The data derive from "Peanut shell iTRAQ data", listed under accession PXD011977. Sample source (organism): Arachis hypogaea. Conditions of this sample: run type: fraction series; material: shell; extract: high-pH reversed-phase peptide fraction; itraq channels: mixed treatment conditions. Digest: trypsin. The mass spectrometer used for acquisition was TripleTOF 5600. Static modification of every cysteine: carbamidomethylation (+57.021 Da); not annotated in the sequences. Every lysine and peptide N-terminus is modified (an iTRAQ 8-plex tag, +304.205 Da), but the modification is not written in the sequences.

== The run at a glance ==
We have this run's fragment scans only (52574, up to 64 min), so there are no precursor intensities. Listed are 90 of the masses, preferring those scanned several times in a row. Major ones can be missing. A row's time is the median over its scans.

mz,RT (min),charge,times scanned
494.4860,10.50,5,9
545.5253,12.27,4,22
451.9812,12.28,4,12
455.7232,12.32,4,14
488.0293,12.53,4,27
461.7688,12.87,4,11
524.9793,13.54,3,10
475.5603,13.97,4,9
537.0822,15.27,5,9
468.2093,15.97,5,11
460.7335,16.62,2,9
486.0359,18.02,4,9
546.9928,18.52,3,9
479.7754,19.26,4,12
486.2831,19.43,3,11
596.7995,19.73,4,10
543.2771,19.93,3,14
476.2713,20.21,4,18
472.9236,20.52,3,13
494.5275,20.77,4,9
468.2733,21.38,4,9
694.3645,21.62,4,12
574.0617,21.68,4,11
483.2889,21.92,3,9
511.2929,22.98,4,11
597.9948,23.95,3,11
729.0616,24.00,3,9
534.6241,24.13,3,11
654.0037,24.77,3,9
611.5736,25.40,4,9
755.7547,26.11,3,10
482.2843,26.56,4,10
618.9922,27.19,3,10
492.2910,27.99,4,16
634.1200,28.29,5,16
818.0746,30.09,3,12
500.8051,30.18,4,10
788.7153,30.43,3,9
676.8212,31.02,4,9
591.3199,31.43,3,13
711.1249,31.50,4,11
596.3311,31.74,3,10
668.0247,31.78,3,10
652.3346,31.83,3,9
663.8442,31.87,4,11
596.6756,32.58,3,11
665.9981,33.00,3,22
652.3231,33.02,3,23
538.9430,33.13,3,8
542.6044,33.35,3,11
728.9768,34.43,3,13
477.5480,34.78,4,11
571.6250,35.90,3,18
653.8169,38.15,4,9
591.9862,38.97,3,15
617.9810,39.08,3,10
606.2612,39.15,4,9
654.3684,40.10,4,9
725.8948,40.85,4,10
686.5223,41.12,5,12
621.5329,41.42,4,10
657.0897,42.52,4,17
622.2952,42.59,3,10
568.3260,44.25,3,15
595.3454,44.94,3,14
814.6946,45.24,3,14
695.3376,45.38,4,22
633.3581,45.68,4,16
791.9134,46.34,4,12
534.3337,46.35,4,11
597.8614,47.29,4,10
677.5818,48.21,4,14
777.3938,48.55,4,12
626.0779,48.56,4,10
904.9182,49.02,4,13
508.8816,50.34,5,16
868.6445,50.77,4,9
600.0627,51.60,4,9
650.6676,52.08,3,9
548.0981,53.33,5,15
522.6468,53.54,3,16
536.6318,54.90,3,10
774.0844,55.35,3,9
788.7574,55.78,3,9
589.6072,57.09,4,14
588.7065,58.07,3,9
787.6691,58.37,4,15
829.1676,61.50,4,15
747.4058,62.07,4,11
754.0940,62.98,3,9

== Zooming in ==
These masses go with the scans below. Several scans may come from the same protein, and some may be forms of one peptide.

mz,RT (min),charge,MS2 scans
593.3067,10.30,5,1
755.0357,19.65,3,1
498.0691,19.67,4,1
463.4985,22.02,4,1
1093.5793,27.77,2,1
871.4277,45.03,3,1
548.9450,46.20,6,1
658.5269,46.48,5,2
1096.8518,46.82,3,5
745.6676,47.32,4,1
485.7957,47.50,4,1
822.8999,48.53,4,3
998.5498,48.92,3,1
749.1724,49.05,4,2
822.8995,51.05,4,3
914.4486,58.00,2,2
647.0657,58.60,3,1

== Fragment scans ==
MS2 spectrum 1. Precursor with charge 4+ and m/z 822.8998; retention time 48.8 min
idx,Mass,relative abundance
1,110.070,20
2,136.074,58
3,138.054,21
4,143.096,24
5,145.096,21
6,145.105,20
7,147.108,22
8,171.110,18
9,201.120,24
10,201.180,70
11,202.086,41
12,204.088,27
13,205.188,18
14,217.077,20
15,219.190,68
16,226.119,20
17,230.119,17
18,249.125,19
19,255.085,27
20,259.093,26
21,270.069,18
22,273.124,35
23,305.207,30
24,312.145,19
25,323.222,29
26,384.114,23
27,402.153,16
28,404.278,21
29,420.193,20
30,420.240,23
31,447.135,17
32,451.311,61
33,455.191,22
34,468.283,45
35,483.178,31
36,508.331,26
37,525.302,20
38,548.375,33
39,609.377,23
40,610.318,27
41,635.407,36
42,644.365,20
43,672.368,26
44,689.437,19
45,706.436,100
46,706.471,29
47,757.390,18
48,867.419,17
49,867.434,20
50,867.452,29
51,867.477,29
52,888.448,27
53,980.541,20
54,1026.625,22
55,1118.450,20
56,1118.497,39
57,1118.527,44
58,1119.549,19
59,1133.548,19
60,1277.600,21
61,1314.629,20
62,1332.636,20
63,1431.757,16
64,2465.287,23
Matches:
  YGFSEDDITVLIDTDDSYTQPTGK (prob. 90%)
Fragment assignments:
immonium Y: 136.074
SEDD internal: 447.135
y1: 451.311
b1: 468.283
y2: 508.331
b2: 525.302
y3: 609.377
a3: 644.365
b3: 672.368
y4: 706.436
b5: 888.448
b7: 1118.497
b9-H2O: 1314.629
b9: 1332.636

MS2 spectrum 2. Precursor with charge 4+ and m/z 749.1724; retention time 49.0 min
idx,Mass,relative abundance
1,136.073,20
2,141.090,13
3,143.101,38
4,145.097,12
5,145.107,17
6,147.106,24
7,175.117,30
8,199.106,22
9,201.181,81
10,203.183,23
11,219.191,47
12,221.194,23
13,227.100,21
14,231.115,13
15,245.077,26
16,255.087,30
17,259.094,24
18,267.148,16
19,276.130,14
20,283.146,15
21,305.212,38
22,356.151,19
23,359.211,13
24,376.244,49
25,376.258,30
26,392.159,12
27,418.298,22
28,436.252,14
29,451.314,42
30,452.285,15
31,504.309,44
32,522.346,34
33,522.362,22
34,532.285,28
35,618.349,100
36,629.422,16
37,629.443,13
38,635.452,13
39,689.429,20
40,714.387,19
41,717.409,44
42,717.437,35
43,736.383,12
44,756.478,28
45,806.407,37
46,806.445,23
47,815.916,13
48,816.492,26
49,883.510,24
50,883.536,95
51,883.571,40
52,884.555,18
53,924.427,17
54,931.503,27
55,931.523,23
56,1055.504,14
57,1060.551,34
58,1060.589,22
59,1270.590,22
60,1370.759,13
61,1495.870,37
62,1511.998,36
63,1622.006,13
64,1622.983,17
Matches:
  AQNVVDEFFQPVKPTLGQIVR (prob. 99%)
Fragment assignments:
y1: 175.117
intact tag: 305.212
b1: 376.244
b2: 504.309
b3: 618.349
PVK internal: 629.422
b4: 717.409
y11^2: 756.478
b5: 816.492
y8: 883.536
b6: 931.523
b7: 1060.551
y12-H2O: 1622.006
y12-NH3: 1622.983

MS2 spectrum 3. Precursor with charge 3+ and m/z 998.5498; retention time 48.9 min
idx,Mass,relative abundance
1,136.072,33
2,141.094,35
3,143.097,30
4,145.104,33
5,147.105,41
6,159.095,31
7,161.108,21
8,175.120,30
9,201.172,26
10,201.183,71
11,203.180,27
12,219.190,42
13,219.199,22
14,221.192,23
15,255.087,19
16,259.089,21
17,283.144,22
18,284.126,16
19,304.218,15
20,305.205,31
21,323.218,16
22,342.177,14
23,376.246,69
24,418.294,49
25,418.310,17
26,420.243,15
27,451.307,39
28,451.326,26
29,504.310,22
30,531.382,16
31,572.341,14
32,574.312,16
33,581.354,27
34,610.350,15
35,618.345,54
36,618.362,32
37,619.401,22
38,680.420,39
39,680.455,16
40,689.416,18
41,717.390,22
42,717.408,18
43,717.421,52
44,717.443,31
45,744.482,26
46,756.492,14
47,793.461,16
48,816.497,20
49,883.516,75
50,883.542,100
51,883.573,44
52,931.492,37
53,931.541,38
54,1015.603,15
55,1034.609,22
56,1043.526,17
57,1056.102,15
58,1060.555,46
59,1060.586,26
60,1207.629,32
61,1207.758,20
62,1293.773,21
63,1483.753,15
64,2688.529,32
Same neutral mass as scan 2, at another charge and at about the same time. Recurring here: scan 2's b2, b3, b4, b5, b7, y1, y8 and y11^2.
Matches:
  AQNVVDEFFQPVKPTLGQIVR (prob. 99%)
Fragment assignments:
y1: 175.120
QNV internal: 342.177
b1: 376.246
b2: 504.310
y5: 572.341
b3: 618.345
b4: 717.421
y11^2: 756.492
b5: 816.497
y8: 883.542
b7-NH3: 1043.526
b13^2: 1056.102
b7: 1060.555
b8: 1207.629

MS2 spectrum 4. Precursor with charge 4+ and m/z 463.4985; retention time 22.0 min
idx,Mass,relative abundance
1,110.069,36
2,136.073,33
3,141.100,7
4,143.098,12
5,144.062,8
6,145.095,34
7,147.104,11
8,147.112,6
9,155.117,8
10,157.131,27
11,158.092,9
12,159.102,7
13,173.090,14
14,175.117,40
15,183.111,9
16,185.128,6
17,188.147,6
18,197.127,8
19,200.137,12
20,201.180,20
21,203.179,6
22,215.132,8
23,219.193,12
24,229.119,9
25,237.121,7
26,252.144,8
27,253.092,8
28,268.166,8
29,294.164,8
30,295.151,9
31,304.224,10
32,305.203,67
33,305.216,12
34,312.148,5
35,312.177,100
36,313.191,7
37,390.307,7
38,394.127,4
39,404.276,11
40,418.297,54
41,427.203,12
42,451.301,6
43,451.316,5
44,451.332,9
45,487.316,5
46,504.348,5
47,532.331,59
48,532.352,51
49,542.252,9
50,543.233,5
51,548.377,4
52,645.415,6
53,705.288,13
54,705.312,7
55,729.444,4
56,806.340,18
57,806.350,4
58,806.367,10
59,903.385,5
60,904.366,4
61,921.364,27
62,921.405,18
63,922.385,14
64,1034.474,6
Matches:
  LNITAIDTYDDHR (prob. 99%)
Fragment assignments:
immonium H: 110.069
TA-CO internal: 145.095
y1-NH3: 158.092
TA internal: 173.090
y1: 175.117
AI internal: 185.128
ID internal: 229.119
DH internal: 253.092
y2-H2O: 294.164
y2-NH3: 295.151
y2: 312.177
a1: 390.307
b1: 418.297
y3: 427.203
a2: 504.348
b2: 532.331
b3: 645.415
y5: 705.288
b4-NH3: 729.444
y6: 806.340
y7: 921.364
y8: 1034.474

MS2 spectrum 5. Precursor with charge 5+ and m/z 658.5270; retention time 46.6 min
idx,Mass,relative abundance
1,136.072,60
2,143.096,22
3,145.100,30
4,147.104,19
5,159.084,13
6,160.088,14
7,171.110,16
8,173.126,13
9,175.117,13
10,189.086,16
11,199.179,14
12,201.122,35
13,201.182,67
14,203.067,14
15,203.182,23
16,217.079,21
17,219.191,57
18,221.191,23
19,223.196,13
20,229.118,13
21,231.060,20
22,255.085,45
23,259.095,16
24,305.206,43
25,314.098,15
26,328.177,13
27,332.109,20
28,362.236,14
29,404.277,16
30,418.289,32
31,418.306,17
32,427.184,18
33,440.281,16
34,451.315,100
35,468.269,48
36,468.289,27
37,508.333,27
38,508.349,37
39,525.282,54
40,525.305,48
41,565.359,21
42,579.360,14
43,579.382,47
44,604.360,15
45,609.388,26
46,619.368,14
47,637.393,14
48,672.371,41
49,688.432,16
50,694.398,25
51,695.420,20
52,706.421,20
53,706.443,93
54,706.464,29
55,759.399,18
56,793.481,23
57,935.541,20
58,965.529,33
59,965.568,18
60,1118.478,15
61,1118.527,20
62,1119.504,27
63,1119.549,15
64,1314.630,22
Same neutral mass as scan 1, at another charge, but 2 min earlier. Shared peaks include scan 1's b2, b3, b7, y1, y2, y3 and y4.
Matches:
  YGFSEDDITVLIDTDDSYTQPTGK (prob. 90%)
Fragment assignments:
SED-H2O internal: 314.098
SED internal: 332.109
a1: 440.281
y1: 451.315
b1: 468.269
y2: 508.333
b2: 525.305
y3: 609.388
b3: 672.371
y4-H2O: 688.432
y4: 706.443
b4: 759.399
y6: 935.541
b7: 1118.478
b9-H2O: 1314.630

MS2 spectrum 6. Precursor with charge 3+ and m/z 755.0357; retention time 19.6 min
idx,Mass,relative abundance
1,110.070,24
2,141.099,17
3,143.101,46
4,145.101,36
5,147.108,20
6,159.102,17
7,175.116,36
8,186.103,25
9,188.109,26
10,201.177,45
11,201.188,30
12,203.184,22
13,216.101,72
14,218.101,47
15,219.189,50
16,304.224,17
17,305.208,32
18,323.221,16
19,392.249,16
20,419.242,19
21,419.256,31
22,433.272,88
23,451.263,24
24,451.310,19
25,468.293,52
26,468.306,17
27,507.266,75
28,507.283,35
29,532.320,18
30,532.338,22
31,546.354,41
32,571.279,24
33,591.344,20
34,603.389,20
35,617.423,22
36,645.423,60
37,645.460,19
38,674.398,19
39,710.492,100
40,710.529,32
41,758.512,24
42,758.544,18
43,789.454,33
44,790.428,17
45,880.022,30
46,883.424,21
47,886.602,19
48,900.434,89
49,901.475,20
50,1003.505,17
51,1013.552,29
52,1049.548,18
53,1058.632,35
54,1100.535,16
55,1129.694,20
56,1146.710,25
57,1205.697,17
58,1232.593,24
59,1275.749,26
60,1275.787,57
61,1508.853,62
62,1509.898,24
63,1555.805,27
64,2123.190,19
Matches:
  QLGADVDCSLGTNCPPVR (prob. 99%)
Fragment assignments:
y1: 175.116
b1: 433.272
y4-NH3: 451.263
y4: 468.293
y9^2: 507.266
b2: 546.354
b3: 603.389
b5: 789.454
y8-NH3: 883.424
y8: 900.434
y10: 1100.535
b9-H2O: 1232.593

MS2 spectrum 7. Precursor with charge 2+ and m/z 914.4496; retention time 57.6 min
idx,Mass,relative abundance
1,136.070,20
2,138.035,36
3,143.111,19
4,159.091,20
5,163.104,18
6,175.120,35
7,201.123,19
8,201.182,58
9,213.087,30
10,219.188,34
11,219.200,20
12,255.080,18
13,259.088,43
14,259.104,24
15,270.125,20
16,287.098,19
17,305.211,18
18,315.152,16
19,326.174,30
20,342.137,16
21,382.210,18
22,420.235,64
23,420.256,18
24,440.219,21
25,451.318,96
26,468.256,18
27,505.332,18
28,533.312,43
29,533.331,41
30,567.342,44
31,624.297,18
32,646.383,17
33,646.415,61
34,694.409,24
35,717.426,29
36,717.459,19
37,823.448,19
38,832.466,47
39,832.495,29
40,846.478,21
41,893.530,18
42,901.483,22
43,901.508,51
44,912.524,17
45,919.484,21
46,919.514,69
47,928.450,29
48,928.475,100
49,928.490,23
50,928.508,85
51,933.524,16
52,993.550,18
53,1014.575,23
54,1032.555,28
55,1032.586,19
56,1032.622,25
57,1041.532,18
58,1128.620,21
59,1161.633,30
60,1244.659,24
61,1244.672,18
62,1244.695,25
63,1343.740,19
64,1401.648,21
Matches: unknown

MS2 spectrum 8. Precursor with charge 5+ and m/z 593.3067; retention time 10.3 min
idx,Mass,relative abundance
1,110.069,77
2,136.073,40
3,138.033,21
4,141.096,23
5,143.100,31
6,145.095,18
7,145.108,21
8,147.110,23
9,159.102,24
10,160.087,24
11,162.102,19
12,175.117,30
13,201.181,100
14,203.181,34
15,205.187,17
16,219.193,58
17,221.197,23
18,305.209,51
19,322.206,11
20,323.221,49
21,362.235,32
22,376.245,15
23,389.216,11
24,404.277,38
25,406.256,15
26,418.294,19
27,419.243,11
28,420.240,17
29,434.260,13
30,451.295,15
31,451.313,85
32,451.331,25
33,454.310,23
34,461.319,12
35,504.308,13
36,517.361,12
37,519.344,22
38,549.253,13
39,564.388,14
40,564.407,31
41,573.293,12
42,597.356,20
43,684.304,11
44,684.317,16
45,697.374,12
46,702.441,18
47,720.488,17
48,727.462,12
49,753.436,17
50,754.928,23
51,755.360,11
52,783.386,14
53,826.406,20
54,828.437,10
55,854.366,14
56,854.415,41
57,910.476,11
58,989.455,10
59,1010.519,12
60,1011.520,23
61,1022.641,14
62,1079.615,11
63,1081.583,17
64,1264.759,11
Matches: unassigned

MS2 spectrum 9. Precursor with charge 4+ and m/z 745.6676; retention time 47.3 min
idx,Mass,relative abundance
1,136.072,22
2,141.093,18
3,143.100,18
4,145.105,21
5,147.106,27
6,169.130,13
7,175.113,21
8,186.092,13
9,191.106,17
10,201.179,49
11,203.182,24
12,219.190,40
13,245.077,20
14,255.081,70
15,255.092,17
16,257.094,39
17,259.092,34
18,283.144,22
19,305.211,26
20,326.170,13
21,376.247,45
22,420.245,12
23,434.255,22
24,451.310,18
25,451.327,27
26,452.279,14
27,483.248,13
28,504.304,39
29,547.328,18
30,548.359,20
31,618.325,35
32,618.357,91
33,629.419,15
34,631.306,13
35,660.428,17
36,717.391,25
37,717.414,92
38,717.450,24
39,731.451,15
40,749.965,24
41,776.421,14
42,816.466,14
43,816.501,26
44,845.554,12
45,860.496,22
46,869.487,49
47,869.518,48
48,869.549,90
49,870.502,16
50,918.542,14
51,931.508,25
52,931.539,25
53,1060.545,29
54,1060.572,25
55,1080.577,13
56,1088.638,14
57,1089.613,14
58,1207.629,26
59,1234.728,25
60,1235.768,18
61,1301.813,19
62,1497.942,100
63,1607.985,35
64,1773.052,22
Matches:
  AQNVVDEFFQPVKPSLGQIVR (prob. 99%)
Fragment assignments:
intact tag: 305.211
b1: 376.247
b2: 504.304
b3: 618.357
b4: 717.414
y8: 869.518
b6: 931.508
b7: 1060.545
b8: 1207.629
y9: 1301.813
y11: 1497.942
y12-H2O: 1607.985
y13: 1773.052

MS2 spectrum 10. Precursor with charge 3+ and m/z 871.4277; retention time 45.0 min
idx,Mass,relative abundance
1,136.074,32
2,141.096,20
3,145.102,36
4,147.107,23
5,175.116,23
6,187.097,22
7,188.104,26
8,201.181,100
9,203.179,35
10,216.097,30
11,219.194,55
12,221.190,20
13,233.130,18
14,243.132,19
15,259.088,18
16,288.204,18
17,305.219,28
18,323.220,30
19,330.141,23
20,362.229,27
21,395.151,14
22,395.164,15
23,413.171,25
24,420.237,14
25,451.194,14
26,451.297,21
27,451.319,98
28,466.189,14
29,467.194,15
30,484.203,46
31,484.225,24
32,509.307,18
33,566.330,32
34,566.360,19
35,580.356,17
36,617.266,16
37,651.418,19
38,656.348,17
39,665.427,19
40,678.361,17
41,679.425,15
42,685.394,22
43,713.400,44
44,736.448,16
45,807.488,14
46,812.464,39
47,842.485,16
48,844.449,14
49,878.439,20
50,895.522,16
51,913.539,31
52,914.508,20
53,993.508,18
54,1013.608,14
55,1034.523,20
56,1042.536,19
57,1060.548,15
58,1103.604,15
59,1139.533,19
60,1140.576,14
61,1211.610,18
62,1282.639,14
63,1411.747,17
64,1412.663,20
Matches:
  GFGFVTM[+15.9949]STVEEAEAAVDK (prob. 99%)
Fragment assignments:
b1: 362.229
y1: 451.319
b2: 509.307
b3: 566.330
b4: 713.400
y4: 736.448
y5: 807.488
b5: 812.464
b7-H2O: 1042.536
b7: 1060.548

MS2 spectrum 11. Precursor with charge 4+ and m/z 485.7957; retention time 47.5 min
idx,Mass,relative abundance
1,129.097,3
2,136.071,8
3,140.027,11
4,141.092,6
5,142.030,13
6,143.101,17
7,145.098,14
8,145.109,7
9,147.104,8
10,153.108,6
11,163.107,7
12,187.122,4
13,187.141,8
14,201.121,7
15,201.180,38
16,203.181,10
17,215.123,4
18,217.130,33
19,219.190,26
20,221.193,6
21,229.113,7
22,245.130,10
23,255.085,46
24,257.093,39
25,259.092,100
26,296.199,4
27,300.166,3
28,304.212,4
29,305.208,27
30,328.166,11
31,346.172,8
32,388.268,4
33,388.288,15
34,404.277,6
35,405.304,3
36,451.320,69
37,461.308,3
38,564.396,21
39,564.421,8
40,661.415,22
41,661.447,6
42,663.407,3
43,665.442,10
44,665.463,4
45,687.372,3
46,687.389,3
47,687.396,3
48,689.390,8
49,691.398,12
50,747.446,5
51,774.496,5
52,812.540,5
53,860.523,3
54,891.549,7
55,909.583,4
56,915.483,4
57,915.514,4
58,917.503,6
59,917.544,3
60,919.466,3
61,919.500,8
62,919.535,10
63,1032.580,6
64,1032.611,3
Matches: unknown

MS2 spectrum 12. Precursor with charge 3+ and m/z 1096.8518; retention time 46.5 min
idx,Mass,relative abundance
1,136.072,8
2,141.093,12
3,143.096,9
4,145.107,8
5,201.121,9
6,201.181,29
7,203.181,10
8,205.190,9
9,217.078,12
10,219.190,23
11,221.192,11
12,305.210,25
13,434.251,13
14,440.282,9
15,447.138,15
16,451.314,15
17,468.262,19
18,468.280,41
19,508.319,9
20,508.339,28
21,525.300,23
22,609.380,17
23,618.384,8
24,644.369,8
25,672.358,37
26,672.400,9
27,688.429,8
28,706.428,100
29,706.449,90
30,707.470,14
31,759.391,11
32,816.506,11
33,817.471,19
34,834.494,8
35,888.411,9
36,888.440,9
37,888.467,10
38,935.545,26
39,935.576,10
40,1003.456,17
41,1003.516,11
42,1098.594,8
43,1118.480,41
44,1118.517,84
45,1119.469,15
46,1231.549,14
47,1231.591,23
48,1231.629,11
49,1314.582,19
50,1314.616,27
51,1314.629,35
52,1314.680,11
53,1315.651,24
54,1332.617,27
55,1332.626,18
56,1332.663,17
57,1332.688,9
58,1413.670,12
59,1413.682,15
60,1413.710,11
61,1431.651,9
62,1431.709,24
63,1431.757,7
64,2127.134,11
Same neutral mass as scan 1, in a different charge state, but 2 min earlier. Shared peaks include scan 1's b3, b5, b7, b9, y1, y2, y3 and y4.
Matches:
  YGFSEDDITVLIDTDDSYTQPTGK (prob. 99%)
Fragment assignments:
TV internal: 201.121
intact tag: 305.210
a1: 440.282
SEDD internal: 447.138
y1: 451.314
b1: 468.280
y2: 508.339
b2: 525.300
y3: 609.380
a3: 644.369
b3: 672.358
y4-H2O: 688.429
y4: 706.449
b4: 759.391
y5-NH3: 817.471
y5: 834.494
b5: 888.440
y6: 935.545
b6: 1003.456
y7: 1098.594
b7: 1118.480
b8: 1231.591
b9-H2O: 1314.616
b9: 1332.626
b10-H2O: 1413.682
b10: 1431.709

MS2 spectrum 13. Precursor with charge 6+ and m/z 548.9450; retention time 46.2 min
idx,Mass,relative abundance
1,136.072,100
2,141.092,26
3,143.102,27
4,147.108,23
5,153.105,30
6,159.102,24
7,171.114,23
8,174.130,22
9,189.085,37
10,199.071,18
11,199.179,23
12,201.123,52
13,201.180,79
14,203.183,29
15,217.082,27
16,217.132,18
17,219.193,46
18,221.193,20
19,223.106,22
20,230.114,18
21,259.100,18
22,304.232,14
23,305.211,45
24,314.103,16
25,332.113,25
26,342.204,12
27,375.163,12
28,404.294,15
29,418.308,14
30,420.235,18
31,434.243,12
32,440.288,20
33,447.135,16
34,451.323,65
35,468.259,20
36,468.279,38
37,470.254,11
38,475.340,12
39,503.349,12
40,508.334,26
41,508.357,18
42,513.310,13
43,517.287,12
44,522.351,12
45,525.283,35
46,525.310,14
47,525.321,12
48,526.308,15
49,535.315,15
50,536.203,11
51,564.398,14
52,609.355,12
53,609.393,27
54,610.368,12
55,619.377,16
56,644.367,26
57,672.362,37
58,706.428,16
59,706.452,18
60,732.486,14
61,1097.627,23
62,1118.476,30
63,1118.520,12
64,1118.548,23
The same neutral mass as scan 5, in a different charge state and at about the same time. Recurring here: that scan's b1, b2, b3, b7, y1, y2, y3 and y4.
Matches:
  YGFSEDDITVLIDTDDSYTQPTGK (prob. 90%)
Fragment assignments:
a1: 440.288
y1: 451.323
b1: 468.279
y2: 508.334
b2: 525.310
y3: 609.393
a3: 644.367
b3: 672.362
y4: 706.452
b7: 1118.476

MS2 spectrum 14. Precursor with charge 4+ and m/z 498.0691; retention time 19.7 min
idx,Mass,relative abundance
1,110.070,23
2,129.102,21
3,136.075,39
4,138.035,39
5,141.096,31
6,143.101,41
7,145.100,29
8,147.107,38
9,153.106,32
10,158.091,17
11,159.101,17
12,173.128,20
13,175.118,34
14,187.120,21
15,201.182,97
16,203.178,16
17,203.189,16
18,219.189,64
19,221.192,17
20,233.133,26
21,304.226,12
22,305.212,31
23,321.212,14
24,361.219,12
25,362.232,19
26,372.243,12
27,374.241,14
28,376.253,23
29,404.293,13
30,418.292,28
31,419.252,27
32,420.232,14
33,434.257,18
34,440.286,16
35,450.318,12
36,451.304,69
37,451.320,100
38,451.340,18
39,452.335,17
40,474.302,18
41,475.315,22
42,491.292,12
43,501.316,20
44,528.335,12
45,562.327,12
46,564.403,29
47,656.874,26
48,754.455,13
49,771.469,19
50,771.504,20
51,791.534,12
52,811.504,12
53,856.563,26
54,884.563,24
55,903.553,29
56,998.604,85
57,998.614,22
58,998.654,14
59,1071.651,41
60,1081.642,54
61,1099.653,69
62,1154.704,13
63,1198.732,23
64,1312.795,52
Matches:
  GRPVGLNTVNLLK (prob. 95%)
Fragment assignments:
intact tag: 305.212
b1: 362.232
VNLL internal: 440.286
y1: 451.320
b7-NH3^2: 491.292
b2-NH3: 501.316
y2: 564.403
b10^2: 656.874
b5-NH3: 754.455
b5: 771.469
y4: 791.534
a6: 856.563
b6: 884.563
b7: 998.604
a8: 1071.651
b8-H2O: 1081.642
b8: 1099.653
b9: 1198.732

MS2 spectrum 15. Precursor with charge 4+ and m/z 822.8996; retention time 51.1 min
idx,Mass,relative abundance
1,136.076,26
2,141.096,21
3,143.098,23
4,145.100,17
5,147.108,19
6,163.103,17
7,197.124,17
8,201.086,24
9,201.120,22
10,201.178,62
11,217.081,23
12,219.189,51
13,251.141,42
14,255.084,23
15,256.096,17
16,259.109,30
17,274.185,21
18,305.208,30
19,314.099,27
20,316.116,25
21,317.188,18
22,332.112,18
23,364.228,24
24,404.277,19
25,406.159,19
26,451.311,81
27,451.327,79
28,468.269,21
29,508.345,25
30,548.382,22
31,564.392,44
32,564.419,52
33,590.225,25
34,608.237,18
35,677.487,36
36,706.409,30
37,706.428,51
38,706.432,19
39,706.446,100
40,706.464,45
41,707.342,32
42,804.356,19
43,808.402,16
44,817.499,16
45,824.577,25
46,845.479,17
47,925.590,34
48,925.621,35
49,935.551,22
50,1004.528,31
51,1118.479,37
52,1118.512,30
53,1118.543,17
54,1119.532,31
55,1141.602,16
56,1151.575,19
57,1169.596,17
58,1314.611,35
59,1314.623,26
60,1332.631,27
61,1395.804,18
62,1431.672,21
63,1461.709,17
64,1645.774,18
Same precursor as scan 1, but 2 min later. The peaks in common include scan 1's b7, b9, y1 and y4.
Matches:
  YGFSEDDITVLIDTDDSYTQPTGK (prob. 90%)
Fragment assignments:
immonium Y: 136.076
intact tag: 305.208
y1: 451.311
b1: 468.269
y2: 508.345
y4: 706.446
y6: 935.551
b7: 1118.479
b9-H2O: 1314.611
b9: 1332.631
b10: 1431.672

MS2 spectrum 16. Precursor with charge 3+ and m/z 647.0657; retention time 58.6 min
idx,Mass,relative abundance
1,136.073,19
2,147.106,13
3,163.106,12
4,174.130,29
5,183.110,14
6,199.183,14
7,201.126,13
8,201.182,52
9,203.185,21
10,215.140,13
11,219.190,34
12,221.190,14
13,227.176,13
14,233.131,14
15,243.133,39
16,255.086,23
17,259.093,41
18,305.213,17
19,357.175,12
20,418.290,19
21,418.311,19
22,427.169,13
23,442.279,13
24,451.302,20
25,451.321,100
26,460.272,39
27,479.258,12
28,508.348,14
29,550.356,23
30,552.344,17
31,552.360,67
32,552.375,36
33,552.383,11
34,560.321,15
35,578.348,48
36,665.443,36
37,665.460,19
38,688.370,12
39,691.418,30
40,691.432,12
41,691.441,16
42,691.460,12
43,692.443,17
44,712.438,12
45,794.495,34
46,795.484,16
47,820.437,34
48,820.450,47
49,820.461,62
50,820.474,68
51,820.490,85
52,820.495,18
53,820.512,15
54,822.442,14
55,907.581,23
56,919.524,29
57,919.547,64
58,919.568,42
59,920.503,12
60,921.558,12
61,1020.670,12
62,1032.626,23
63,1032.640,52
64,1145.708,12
Matches:
  SSVLEVLLEITK (prob. 99%)
Fragment assignments:
intact tag: 305.213
y1: 451.321
a3: 550.356
y2: 552.360
b3: 578.348
y3: 665.443
b4: 691.432
y4: 794.495
b5: 820.474
y5: 907.581
b6: 919.547
y6: 1020.670
b7: 1032.626
b8: 1145.708

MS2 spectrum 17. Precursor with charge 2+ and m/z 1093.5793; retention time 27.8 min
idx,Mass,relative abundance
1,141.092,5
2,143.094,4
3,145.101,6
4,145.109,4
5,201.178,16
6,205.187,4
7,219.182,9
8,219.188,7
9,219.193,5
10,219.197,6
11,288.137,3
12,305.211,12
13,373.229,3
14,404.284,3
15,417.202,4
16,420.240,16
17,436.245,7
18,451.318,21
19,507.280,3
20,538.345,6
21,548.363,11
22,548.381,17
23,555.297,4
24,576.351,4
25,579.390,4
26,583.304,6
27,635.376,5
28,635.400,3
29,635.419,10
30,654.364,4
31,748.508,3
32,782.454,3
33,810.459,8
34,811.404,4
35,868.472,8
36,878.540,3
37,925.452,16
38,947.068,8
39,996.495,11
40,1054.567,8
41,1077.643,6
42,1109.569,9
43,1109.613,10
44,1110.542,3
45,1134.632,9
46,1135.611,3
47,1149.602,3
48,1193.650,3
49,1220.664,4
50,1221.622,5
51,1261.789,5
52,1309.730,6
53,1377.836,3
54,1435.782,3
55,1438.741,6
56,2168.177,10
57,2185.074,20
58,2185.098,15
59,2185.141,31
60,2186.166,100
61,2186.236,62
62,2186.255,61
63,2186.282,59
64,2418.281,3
Matches:
  DYQVDAITVEISPK (prob. 99%)
Fragment assignments:
intact tag: 305.211
b1: 420.240
y1: 451.318
y2: 548.363
a2: 555.297
b2: 583.304
y3: 635.400
b5: 925.452
b6: 996.495
y7: 1077.643
b7: 1109.569
y9: 1261.789
b10: 1438.741

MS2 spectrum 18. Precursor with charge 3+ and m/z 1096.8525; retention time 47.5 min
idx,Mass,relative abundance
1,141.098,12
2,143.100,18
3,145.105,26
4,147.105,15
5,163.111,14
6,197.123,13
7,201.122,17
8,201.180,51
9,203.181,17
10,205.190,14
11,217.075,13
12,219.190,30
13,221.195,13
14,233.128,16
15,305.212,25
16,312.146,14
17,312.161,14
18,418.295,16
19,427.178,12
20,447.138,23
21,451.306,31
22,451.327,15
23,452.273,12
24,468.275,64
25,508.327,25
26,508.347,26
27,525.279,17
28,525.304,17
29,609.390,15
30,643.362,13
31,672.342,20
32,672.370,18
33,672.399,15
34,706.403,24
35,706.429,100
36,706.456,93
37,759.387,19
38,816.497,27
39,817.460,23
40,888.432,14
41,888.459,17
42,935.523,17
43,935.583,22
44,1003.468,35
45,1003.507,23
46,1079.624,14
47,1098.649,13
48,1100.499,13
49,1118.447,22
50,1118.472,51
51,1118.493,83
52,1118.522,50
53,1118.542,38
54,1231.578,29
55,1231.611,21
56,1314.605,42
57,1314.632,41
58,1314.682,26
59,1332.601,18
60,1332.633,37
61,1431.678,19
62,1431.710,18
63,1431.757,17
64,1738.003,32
Same precursor as scan 12. Shared peaks include scan 12's b5, b6, b7, b8, b9, b10, y2 and y3.
Matches:
  YGFSEDDITVLIDTDDSYTQPTGK (prob. 99%)
Fragment assignments:
intact tag: 305.212
SEDD internal: 447.138
y1: 451.327
b1: 468.275
y2: 508.347
b2: 525.304
y3: 609.390
b3: 672.370
y4: 706.429
b4: 759.387
y5-H2O: 816.497
y5-NH3: 817.460
b5: 888.432
b6: 1003.468
b7-H2O: 1100.499
b7: 1118.493
b8: 1231.578
b9-H2O: 1314.605
b9: 1332.633
b10: 1431.710

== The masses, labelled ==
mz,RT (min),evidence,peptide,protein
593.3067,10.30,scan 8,unknown,-
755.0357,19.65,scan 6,QLGADVDCSLGTNCPPVR,3-phosphoshikimate 1-carboxyvinyltransferase (A0A445E6M8)
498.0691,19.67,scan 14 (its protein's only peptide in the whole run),GRPVGLNTVNLLK,DNA topoisomerase (A0A445DKK9) (rests on one peptide)
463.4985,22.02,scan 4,LNITAIDTYDDHR,3-phosphoshikimate 1-carboxyvinyltransferase (A0A445E6M8)
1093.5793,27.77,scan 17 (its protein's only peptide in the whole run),DYQVDAITVEISPK,Glycosylphosphatidylinositol anchor attachment 1 protein (A0A444X9Y7) (rests on one peptide)
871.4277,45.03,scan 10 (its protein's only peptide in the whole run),GFGFVTM[+15.9949]STVEEAEAAVDK,a variant or close relative of RRM domain-containing protein (A0A445AT93) (rests on one peptide)
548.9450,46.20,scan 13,YGFSEDDITVLIDTDDSYTQPTGK,Peptidase C14 caspase domain-containing protein (A0A445AYU9)
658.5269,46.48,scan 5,YGFSEDDITVLIDTDDSYTQPTGK,Peptidase C14 caspase domain-containing protein (A0A445AYU9)
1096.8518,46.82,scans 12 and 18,YGFSEDDITVLIDTDDSYTQPTGK,Peptidase C14 caspase domain-containing protein (A0A445AYU9)
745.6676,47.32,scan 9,AQNVVDEFFQPVKPSLGQIVR,a variant or close relative of Peroxisome biogenesis protein 22 (A0A445BWW0)
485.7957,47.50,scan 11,unknown,-
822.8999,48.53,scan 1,YGFSEDDITVLIDTDDSYTQPTGK,Peptidase C14 caspase domain-containing protein (A0A445AYU9)
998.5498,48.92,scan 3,AQNVVDEFFQPVKPTLGQIVR,Peroxisome biogenesis protein 22 (A0A445BWW0)
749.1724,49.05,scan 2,AQNVVDEFFQPVKPTLGQIVR,Peroxisome biogenesis protein 22 (A0A445BWW0)
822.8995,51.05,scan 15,YGFSEDDITVLIDTDDSYTQPTGK,Peptidase C14 caspase domain-containing protein (A0A445AYU9)
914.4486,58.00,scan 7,unknown,-
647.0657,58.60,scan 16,SSVLEVLLEITK,Peroxisome biogenesis protein 22 (A0A445BWW0)

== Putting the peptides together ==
- Scans 2, 3, 9 and 16: 3 peptides of Peroxisome biogenesis protein 22 (Ahy_A08g039645, A0A445BWW0) or of its close relatives.
- Scans 4 and 6: 2 peptides of 3-phosphoshikimate 1-carboxyvinyltransferase (Ahy_A02g005399, A0A445E6M8). These scans cover residues 224-241 and 474-486 of its 526 residues.